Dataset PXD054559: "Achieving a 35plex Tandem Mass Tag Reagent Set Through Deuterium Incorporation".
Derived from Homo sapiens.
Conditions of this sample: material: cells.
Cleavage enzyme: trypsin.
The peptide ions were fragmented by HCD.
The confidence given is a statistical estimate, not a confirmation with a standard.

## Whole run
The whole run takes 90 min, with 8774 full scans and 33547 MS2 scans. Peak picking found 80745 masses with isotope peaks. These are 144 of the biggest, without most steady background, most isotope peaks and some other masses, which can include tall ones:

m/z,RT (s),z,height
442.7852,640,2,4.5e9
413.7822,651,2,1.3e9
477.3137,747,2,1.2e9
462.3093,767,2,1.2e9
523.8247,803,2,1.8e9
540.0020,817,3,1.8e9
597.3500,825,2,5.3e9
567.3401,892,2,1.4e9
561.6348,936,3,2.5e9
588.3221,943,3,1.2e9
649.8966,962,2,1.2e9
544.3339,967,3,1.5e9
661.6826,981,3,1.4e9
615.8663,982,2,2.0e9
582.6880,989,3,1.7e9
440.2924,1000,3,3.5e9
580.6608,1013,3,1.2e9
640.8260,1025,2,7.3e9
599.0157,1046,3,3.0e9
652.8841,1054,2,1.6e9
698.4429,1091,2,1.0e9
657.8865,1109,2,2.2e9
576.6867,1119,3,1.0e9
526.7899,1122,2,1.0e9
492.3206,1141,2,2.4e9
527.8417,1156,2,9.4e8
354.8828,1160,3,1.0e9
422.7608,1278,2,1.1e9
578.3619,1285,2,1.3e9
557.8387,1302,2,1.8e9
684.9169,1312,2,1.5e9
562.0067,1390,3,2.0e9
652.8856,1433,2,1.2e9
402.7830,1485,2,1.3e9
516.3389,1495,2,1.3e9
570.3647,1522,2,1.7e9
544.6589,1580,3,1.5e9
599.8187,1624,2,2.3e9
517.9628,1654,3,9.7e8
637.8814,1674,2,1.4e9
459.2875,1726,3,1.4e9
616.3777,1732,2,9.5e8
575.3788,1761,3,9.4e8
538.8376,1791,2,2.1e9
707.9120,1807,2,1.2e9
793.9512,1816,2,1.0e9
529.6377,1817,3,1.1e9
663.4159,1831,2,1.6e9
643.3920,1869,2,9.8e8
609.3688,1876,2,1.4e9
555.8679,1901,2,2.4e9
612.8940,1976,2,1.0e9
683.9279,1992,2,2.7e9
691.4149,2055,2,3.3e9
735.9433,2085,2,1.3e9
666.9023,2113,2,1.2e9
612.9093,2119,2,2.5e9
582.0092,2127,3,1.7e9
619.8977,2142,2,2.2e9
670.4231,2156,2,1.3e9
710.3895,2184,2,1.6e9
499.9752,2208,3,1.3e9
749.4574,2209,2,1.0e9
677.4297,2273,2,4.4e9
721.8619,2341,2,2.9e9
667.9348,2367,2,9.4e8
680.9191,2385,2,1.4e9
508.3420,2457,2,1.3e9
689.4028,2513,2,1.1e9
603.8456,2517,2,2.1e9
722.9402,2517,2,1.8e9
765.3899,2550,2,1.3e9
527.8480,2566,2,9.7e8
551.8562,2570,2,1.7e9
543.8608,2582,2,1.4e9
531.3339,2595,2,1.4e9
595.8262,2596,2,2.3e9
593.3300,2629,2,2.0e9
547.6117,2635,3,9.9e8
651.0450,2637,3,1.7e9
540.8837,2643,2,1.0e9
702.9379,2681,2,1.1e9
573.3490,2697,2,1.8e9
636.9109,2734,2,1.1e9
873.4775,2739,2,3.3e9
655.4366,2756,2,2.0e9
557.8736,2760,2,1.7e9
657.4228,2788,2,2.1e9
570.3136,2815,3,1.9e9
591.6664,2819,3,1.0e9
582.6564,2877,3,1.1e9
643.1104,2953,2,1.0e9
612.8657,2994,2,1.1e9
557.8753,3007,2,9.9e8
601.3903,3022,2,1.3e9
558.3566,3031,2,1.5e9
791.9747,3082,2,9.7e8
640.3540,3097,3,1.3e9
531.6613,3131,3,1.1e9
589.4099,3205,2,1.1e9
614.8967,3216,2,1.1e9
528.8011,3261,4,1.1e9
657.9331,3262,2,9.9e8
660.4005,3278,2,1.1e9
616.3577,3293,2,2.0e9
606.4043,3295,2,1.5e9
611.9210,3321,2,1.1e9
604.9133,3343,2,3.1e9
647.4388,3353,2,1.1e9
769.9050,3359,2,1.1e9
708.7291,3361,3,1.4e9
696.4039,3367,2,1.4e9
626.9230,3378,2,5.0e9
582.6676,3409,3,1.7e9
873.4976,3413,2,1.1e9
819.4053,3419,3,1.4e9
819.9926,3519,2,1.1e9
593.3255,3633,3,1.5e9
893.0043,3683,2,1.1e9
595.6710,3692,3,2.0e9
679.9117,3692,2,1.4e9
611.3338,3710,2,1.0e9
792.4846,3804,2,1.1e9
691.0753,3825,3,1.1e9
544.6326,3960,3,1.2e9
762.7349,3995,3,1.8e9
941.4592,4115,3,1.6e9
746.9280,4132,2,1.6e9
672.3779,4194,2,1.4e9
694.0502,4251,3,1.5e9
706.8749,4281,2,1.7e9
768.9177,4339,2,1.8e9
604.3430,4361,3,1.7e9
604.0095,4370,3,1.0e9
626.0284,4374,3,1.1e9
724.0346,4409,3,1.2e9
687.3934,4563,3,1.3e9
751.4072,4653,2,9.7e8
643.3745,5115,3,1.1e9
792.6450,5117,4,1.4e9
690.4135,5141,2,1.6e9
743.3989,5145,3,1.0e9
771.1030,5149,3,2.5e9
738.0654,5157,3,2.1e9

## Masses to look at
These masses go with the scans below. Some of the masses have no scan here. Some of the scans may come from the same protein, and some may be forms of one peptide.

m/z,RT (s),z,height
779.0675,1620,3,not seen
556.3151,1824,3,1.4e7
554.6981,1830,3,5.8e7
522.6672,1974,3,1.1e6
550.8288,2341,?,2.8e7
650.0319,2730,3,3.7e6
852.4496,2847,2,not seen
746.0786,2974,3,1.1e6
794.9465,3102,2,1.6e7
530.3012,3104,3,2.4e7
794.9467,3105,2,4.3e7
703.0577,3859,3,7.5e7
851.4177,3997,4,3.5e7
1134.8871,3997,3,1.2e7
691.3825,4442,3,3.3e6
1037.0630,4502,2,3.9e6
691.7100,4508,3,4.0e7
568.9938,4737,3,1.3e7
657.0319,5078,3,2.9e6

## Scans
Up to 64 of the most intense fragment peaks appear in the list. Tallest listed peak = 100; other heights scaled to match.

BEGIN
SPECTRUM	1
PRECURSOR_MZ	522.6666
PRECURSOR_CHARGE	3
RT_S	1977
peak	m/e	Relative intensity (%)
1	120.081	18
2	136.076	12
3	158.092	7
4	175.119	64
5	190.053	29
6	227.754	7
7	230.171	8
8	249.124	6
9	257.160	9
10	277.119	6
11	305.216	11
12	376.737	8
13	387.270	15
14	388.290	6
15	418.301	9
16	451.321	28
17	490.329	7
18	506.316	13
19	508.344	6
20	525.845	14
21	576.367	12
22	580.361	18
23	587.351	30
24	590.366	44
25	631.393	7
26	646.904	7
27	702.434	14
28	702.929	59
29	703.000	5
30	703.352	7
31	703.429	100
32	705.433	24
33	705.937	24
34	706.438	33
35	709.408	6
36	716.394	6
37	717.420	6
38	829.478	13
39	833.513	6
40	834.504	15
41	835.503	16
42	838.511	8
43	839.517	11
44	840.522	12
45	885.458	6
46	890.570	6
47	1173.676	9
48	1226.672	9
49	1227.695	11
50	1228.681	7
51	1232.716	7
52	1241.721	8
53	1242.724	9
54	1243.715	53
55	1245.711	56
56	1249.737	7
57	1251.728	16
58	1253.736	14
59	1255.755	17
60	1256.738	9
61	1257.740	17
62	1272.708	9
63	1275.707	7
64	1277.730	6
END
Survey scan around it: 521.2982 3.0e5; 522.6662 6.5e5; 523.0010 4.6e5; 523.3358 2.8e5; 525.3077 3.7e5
Assigned peaks:
175.119 → y1+
387.270 → y3+
587.351 → y5+
716.394 → y6+
829.478 → y7+
490.329 → b3++
525.845 → b4++
590.366 → b5++
646.904 → b6++
158.092 → y1-NH3+
257.160 → y2-NH3+
305.216 → whole tag
Suggested sequence: (tmtpro)-K(tmtpro)IEAEIVR (0.99)
From: Sphingosine-1-phosphate lyase 1 (SGPL1, O95470)

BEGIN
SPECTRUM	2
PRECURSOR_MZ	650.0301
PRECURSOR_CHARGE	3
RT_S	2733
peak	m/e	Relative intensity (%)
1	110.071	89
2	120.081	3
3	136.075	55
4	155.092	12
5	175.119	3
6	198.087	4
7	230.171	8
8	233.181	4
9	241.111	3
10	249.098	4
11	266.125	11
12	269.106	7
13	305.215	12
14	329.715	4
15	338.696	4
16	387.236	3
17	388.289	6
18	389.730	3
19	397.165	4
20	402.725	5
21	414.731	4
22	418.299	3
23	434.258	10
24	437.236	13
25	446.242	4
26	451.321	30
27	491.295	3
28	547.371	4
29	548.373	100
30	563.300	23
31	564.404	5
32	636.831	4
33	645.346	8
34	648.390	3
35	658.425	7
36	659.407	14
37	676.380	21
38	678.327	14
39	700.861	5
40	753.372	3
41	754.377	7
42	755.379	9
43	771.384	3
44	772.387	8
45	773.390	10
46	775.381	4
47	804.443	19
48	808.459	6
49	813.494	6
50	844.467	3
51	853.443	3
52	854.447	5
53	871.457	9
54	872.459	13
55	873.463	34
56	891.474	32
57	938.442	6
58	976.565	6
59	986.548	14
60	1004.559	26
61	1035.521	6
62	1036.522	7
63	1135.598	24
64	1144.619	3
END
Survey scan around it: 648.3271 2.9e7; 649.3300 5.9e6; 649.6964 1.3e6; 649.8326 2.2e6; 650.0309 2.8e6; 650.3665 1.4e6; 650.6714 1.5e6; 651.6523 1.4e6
Assigned peaks:
451.321 → y1+
548.373 → y2+
813.494 → y4+
434.258 → b1+
563.300 → b2+
676.380 → b3+
804.443 → b4+
891.474 → b5+
1004.559 → b6+
1135.598 → b7+
636.831 → b8++
700.861 → b9++
658.425 → y3-H2O+
659.407 → y3-NH3+
873.463 → b5-H2O+
986.548 → b6-H2O+
648.390 → a3+
976.565 → a6+
241.111 → int(MH-CO)
266.125 → int(HQ)
269.106 → int(MH)
397.165 → int(MHQ)
110.071 → Imm-H
305.215 → whole tag
Suggested sequence: (tmtpro)-EELQSLMHQPK(tmtpro) (0.99)
From: Pre-B-cell leukemia transcription factor-interacting protein 1 (PBXIP1, Q96AQ6)

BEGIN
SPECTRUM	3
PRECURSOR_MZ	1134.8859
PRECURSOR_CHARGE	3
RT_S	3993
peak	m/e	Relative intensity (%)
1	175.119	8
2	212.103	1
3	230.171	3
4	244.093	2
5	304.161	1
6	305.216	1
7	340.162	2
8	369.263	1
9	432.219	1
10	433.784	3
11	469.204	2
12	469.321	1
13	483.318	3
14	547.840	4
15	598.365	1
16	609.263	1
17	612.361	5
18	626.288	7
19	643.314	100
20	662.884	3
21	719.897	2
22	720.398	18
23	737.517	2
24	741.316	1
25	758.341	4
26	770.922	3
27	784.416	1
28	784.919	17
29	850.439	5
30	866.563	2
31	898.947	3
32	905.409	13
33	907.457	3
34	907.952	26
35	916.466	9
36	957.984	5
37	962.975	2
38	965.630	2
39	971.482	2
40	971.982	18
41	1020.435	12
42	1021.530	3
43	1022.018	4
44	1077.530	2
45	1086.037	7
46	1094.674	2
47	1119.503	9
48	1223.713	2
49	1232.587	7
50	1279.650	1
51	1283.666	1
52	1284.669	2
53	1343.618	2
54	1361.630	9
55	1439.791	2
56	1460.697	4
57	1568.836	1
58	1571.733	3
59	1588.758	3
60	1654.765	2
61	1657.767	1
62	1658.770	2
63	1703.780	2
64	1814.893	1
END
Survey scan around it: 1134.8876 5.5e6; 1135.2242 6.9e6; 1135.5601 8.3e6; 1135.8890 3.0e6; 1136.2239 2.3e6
Assigned peaks:
175.119 → y1+
304.161 → y2+
432.219 → y3+
643.314 → y5+
758.341 → y6+
905.409 → y7+
1020.435 → y8+
1119.503 → y9+
1232.587 → y10+
1361.630 → y11+
1460.697 → y12+
1588.758 → y13+
1703.780 → y14+
737.517 → b1+
369.263 → b1++
866.563 → b2+
433.784 → b2++
965.630 → b3+
483.318 → b3++
1094.674 → b4+
547.840 → b4++
1223.713 → b5+
612.361 → b5++
662.884 → b6++
1439.791 → b7+
720.398 → b7++
1568.836 → b8+
784.919 → b8++
850.439 → b9++
1814.893 → b10+
907.952 → b10++
971.982 → b11++
1021.530 → b12++
1086.037 → b13++
626.288 → y5-NH3+
741.316 → y6-NH3+
1343.618 → y11-H2O+
1571.733 → y13-NH3+
898.947 → b10-H2O++
962.975 → b11-H2O++
1077.530 → b13-NH3++
212.103 → int(PN)
244.093 → int(DQ)
340.162 → int(PNQ)
469.204 → int(PNQE)
305.216 → whole tag
Suggested sequence: (tmtpro)-K(tmtpro)EVEETDEMDQVELVDFDPNQER (0.99)
From: DnaJ homolog subfamily A member 1 (DNAJA1, P31689)

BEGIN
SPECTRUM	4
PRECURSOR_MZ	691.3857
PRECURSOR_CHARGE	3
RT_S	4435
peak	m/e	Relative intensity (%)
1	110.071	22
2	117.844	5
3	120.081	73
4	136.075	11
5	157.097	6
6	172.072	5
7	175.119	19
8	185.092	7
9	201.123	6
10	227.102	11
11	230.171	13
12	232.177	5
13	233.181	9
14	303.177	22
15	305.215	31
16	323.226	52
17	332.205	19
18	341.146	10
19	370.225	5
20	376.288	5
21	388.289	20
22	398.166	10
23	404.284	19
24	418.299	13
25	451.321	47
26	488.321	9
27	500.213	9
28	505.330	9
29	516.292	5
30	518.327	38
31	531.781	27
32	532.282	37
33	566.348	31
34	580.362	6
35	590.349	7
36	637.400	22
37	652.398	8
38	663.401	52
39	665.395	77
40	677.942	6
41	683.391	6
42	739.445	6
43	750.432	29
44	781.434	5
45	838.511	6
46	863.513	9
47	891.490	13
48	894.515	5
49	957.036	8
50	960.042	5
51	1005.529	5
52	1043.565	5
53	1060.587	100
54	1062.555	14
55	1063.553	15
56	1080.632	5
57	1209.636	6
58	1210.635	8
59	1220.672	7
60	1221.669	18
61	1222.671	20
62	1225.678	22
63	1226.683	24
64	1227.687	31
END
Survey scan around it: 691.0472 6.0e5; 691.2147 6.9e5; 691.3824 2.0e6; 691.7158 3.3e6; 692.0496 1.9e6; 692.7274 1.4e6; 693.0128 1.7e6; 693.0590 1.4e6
Assigned peaks:
451.321 → y1+
566.348 → y2+
663.401 → y3+
332.205 → y3++
750.432 → y4+
863.513 → y5+
404.284 → b1+
518.327 → b2+
665.395 → b3+
891.490 → b5+
1005.529 → b6+
1062.555 → b7+
376.288 → a1+
637.400 → a3+
341.146 → int(PEN)
398.166 → int(PENG)
120.081 → Imm-F
305.215 → whole tag
1063.553 → b7+ iso1
Suggested sequence: (tmtpro)-VNFPENGFLSPDK(tmtpro) (0.99)
From: DnaJ homolog subfamily A member 1 (DNAJA1, P31689)

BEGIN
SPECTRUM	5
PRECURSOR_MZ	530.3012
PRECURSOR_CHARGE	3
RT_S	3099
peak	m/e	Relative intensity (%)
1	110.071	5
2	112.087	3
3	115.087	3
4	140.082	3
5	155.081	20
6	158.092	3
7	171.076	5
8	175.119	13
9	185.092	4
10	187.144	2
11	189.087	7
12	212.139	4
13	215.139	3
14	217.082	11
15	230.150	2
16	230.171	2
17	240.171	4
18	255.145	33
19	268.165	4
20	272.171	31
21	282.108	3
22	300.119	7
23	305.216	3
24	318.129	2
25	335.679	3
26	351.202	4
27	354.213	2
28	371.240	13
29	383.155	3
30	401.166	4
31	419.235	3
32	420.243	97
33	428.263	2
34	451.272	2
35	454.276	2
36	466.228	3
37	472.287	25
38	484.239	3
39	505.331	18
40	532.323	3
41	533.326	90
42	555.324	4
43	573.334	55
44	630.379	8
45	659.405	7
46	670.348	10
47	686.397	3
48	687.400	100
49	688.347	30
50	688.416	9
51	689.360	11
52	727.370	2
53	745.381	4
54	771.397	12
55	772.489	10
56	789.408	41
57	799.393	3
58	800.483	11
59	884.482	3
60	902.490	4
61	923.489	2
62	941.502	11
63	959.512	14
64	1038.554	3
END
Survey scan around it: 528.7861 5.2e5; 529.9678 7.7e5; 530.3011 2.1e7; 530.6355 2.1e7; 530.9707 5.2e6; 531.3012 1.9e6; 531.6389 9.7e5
Assigned peaks:
175.119 → y1+
272.171 → y2+
371.240 → y3+
472.287 → y4+
573.334 → y5+
789.408 → y7+
902.490 → y8+
959.512 → y9+
420.243 → b1+
533.326 → b2+
630.379 → b3+
687.400 → b4+
800.483 → b5+
158.092 → y1-NH3+
255.145 → y2-NH3+
354.213 → y3-NH3+
454.276 → y4-H2O+
555.324 → y5-H2O+
670.348 → y6-H2O+
335.679 → y6-H2O++
771.397 → y7-H2O+
884.482 → y8-H2O+
941.502 → y9-H2O+
1038.554 → y10-H2O+
505.331 → a2+
659.405 → a4+
772.489 → a5+
155.081 → int(PG)
187.144 → int(LT-CO)
189.087 → int(TD-CO)
215.139 → int(LT)
217.082 → int(TD)
268.165 → int(IPG)
300.119 → int(TDT-H2O)
318.129 → int(TDT)
484.239 → int(PGLTD)
112.087 → Imm-R-NH3
305.216 → whole tag
Suggested sequence: (tmtpro)-DIPGLTDTTVPR (0.99)
From: Small ribosomal subunit protein eS6 (RPS6, P62753)

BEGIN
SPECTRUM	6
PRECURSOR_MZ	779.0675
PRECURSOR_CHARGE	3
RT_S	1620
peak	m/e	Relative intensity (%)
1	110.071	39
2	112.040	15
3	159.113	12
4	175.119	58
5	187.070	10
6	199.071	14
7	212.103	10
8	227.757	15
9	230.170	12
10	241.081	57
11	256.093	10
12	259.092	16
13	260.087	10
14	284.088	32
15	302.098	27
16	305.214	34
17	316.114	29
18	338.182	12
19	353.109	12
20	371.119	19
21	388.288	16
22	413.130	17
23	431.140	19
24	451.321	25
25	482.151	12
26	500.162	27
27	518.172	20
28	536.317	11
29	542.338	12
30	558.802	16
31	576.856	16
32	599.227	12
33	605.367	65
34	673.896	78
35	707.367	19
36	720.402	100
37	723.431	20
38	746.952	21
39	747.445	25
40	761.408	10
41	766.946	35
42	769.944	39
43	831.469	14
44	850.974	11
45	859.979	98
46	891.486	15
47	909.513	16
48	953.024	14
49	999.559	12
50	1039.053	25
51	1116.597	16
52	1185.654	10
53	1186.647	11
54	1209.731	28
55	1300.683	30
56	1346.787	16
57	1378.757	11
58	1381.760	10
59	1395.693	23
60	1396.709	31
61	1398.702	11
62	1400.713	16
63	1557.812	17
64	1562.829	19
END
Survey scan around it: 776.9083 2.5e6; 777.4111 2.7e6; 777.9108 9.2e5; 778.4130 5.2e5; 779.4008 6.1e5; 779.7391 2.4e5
Assigned peaks:
175.119 → y1+
338.182 → y2+
536.317 → y4+
720.402 → y6+
576.856 → y7++
1209.731 → y8+
605.367 → y8++
1346.787 → y9+
673.896 → y9++
723.431 → y10++
766.946 → y11++
831.469 → y12++
859.979 → y13++
909.513 → y14++
953.024 → y15++
1039.053 → y17++
259.092 → b2+
316.114 → b3+
431.140 → b4+
518.172 → b5+
850.974 → y13-H2O++
241.081 → b2-H2O+
413.130 → b4-H2O+
500.162 → b5-H2O+
599.227 → b6-H2O+
187.070 → int(EG)
260.087 → int(GDS)
284.088 → int(EGD-H2O)
302.098 → int(EGD)
110.071 → Imm-H
305.214 → whole tag
Suggested sequence: (ac)-SEGDSVGESVHGK(tmtpro)PSVVYR (0.99)
From: Protein RER1 (RER1, O15258)

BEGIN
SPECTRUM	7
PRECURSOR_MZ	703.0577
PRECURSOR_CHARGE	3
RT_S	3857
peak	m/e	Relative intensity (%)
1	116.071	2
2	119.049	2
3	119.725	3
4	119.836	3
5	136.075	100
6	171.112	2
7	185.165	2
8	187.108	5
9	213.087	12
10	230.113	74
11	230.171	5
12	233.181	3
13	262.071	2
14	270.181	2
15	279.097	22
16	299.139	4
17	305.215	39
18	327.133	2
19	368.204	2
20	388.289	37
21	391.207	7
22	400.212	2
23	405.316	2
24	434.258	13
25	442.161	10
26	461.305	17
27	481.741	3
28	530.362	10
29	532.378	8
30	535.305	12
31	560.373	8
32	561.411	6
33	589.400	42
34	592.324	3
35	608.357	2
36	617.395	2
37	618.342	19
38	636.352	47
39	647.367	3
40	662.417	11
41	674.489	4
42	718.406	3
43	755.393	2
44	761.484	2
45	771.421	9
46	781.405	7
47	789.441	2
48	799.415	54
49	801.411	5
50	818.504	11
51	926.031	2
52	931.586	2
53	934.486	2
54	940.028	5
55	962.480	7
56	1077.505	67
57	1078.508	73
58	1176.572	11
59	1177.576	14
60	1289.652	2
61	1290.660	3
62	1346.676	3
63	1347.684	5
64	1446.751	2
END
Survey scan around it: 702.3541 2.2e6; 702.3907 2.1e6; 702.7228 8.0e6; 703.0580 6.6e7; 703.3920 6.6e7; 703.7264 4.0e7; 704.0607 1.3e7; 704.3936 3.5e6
Assigned peaks:
230.113 → y2+
662.417 → y3+
761.484 → y4+
818.504 → y5+
931.586 → y6+
434.258 → b1+
535.305 → b2+
636.352 → b3+
799.415 → b4+
962.480 → b5+
1077.505 → b6+
1176.572 → b7+
1289.652 → b8+
1346.676 → b9+
213.087 → y2-NH3+
618.342 → b3-H2O+
781.405 → b4-H2O+
608.357 → a3+
771.421 → a4+
934.486 → a5+
171.112 → int(LG)
270.181 → int(VLG)
279.097 → int(YD)
299.139 → int(YY-CO)
327.133 → int(YY)
442.161 → int(YYD)
530.362 → int(K(tmtpro)P)
532.378 → int(VK(tmtpro))
589.400 → int(GVK(tmtpro))
136.075 → Imm-Y
305.215 → whole tag
1078.508 → b6+ iso1
1177.576 → b7+ iso1
1290.660 → b8+ iso1
1347.684 → b9+ iso1
Suggested sequence: (tmtpro)-ETTYYDVLGVK(tmtpro)PN (0.99)
From: DnaJ homolog subfamily A member 1 (DNAJA1, P31689)

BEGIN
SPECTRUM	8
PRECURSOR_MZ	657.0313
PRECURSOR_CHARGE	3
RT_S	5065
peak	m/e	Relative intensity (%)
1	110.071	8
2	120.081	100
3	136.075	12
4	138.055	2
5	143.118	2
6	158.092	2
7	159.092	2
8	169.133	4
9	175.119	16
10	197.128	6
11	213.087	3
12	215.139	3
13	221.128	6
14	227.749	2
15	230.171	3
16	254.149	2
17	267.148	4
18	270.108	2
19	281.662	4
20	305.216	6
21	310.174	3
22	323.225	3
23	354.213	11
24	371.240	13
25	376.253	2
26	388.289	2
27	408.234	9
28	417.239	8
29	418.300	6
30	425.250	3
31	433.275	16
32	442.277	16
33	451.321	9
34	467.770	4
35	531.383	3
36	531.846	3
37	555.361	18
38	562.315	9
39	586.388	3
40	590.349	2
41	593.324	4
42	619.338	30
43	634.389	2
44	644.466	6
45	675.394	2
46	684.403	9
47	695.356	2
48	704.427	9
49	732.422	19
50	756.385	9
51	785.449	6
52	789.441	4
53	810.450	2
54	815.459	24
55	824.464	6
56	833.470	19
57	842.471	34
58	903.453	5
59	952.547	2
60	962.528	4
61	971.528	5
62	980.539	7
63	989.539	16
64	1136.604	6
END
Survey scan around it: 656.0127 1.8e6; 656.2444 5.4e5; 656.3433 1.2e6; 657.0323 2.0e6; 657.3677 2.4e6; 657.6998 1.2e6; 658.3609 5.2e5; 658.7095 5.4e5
Assigned peaks:
175.119 → y1+
371.240 → y3+
442.277 → y4+
555.361 → y5+
684.403 → y6+
785.449 → y7+
842.471 → y8+
989.539 → y9+
1136.604 → y10+
433.275 → b1+
562.315 → b2+
619.338 → b3+
732.422 → b4+
833.470 → b5+
980.539 → b6+
158.092 → y1-NH3+
354.213 → y3-NH3+
425.250 → y4-NH3+
824.464 → y8-H2O+
971.528 → y9-H2O+
815.459 → b5-H2O+
962.528 → b6-H2O+
704.427 → a4+
952.547 → a6+
169.133 → int(PV-CO)
197.128 → int(PV)
215.139 → int(LT)
120.081 → Imm-F
305.216 → whole tag
Suggested sequence: (tmtpro)-QEGLTFFGTELAPVR (0.99)
From: Pre-B-cell leukemia transcription factor-interacting protein 1 (PBXIP1, Q96AQ6)

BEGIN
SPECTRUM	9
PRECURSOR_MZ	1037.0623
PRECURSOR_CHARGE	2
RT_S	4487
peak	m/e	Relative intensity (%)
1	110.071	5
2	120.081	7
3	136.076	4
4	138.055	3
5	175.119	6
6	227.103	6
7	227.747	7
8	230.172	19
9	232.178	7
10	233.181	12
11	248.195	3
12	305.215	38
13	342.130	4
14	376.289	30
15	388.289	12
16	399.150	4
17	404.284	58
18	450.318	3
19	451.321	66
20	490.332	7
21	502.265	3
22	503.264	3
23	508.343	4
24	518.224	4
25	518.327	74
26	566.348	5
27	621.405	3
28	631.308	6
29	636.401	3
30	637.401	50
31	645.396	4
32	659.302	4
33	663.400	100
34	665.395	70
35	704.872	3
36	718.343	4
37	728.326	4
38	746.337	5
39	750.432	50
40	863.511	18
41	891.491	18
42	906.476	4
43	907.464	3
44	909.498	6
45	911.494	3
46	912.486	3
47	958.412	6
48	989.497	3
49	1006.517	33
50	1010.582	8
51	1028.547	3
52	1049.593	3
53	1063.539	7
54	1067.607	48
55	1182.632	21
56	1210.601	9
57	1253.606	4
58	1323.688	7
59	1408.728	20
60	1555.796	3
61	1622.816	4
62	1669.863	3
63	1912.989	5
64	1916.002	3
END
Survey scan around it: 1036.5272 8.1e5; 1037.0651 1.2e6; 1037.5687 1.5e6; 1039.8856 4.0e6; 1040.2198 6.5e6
Relative to scan 4, the neutral mass is about 0.97 Da heavier. The peaks in common include that scan's b2+, b3+, b5+, y1+, y2+, y3+, y4+ and y5+. Moved by the same mass: that scan's b6+ to 1006.517, b7+ to 1063.539.
Assigned peaks:
451.321 → y1+
566.348 → y2+
663.400 → y3+
750.432 → y4+
863.511 → y5+
1010.582 → y6+
1067.607 → y7+
1182.632 → y8+
1408.728 → y10+
704.872 → y10++
1555.796 → y11+
404.284 → b1+
518.327 → b2+
665.395 → b3+
891.491 → b5+
1006.517 → b6+
1063.539 → b7+
1210.601 → b8+
1323.688 → b9+
1622.816 → b12+
645.396 → y3-H2O+
1049.593 → y7-H2O+
989.497 → b6-NH3+
376.289 → a1+
490.332 → a2+
637.401 → a3+
1028.547 → precursor-NH3++
227.103 → int(PE)
342.130 → int(PEN(deam))
399.150 → int(PEN(deam)G)
659.302 → int(PEN(deam)GFL)
120.081 → Imm-F
305.215 → whole tag
Suggested sequence: (tmtpro)-VNFPEN(deam)GFLSPDK(tmtpro) (0.99)
From: DnaJ homolog subfamily A member 1 (DNAJA1, P31689)

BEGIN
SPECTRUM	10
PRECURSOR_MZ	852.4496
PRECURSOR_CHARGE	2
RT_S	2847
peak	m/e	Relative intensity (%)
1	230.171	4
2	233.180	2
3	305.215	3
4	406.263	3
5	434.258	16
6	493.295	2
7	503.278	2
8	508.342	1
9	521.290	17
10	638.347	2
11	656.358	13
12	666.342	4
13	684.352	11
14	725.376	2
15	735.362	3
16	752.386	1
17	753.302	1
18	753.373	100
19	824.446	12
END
Assigned peaks: none made
Suggested sequence: unknown

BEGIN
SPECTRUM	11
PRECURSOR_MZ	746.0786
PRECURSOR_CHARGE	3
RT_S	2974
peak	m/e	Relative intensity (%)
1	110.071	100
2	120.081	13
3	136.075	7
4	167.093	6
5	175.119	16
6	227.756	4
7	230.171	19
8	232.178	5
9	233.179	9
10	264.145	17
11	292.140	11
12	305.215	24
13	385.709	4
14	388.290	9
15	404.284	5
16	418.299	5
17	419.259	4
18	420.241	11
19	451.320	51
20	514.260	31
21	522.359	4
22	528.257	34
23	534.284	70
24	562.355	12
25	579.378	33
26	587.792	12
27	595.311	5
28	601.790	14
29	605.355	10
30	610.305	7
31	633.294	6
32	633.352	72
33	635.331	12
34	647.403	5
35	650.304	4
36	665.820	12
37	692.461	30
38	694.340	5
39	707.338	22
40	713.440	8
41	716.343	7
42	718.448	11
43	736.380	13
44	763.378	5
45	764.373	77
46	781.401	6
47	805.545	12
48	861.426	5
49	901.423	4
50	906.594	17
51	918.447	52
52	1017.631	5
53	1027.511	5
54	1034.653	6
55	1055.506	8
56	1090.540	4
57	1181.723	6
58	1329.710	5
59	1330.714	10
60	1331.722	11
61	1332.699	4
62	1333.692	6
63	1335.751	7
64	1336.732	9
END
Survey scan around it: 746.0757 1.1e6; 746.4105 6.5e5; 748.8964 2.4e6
Assigned peaks:
451.320 → y1+
579.378 → y2+
692.461 → y3+
805.545 → y4+
906.594 → y5+
1034.653 → y6+
1181.723 → y7+
420.241 → b1+
534.284 → b2+
635.331 → b3+
764.373 → b4+
861.426 → b5+
918.447 → b6+
1055.506 → b7+
528.257 → b7++
601.790 → b8++
665.820 → b9++
716.343 → b10++
562.355 → y2-NH3+
1017.631 → y6-NH3+
901.423 → b6-NH3+
707.338 → b10-H2O++
736.380 → a4+
1027.511 → a7+
292.140 → int(PGH)
110.071 → Imm-H
120.081 → Imm-F
305.215 → whole tag
Suggested sequence: (tmtpro)-DNTEPGHFQTLLQK(tmtpro) (0.99)
From: TBC1 domain family member 2B (TBC1D2B, Q9UPU7)

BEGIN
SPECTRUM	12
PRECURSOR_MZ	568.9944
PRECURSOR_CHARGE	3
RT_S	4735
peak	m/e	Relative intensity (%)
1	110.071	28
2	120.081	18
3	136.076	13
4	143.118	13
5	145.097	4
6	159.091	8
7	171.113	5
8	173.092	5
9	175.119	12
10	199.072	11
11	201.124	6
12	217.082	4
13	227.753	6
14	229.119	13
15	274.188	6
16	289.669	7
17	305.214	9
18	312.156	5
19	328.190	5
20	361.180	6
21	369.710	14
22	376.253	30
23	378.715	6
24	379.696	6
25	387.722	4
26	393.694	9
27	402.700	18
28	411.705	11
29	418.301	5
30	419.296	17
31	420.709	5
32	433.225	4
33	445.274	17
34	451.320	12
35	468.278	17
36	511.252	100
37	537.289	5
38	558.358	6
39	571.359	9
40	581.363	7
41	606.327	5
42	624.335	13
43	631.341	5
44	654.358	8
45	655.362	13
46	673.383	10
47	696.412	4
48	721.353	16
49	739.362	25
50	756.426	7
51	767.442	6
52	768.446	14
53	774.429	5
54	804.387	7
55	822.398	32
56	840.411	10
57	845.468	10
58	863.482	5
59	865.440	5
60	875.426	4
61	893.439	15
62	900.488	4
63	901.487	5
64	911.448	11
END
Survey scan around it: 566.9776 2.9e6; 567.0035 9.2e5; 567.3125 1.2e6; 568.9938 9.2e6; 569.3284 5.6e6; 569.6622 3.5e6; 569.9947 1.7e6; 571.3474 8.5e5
Assigned peaks: none made
Suggested sequence: no confident match

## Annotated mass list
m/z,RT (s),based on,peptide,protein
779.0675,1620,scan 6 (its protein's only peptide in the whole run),(ac)-SEGDSVGESVHGK(tmtpro)PSVVYR,RER1 (rests on one peptide)
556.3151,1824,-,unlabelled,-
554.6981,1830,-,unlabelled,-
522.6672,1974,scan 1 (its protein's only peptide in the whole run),(tmtpro)-K(tmtpro)IEAEIVR,SGPL1 (rests on one peptide)
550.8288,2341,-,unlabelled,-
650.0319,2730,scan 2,(tmtpro)-EELQSLMHQPK(tmtpro),PBXIP1
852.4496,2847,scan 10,unlabelled,-
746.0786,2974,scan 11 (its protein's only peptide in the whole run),(tmtpro)-DNTEPGHFQTLLQK(tmtpro),TBC1D2B (rests on one peptide)
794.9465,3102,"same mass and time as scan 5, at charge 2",(tmtpro)-DIPGLTDTTVPR,RPS6
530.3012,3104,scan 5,(tmtpro)-DIPGLTDTTVPR,RPS6
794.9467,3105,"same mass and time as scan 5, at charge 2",(tmtpro)-DIPGLTDTTVPR,RPS6
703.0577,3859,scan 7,(tmtpro)-ETTYYDVLGVK(tmtpro)PN,DNAJA1
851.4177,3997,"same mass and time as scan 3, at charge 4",(tmtpro)-K(tmtpro)EVEETDEMDQVELVDFDPNQER,DNAJA1
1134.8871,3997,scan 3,(tmtpro)-K(tmtpro)EVEETDEMDQVELVDFDPNQER,DNAJA1
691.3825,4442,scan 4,(tmtpro)-VNFPENGFLSPDK(tmtpro),DNAJA1
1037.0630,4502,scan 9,(tmtpro)-VNFPEN(deam)GFLSPDK(tmtpro),DNAJA1
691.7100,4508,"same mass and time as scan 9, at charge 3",(tmtpro)-VNFPEN(deam)GFLSPDK(tmtpro),DNAJA1
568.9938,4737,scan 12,unlabelled,-
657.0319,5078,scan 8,(tmtpro)-QEGLTFFGTELAPVR,PBXIP1

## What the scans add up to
- Scans 2 and 8: 2 peptides of Pre-B-cell leukemia transcription factor-interacting protein 1 (PBXIP1, Q96AQ6). These scans cover residues 294-304 and 597-611 of its 731 residues.
- Scans 3, 4, 7 and 9: 3 peptides of DnaJ homolog subfamily A member 1 (DNAJA1, P31689). These scans cover residues 4-16, 326-338 and 350-372 of its 397 residues.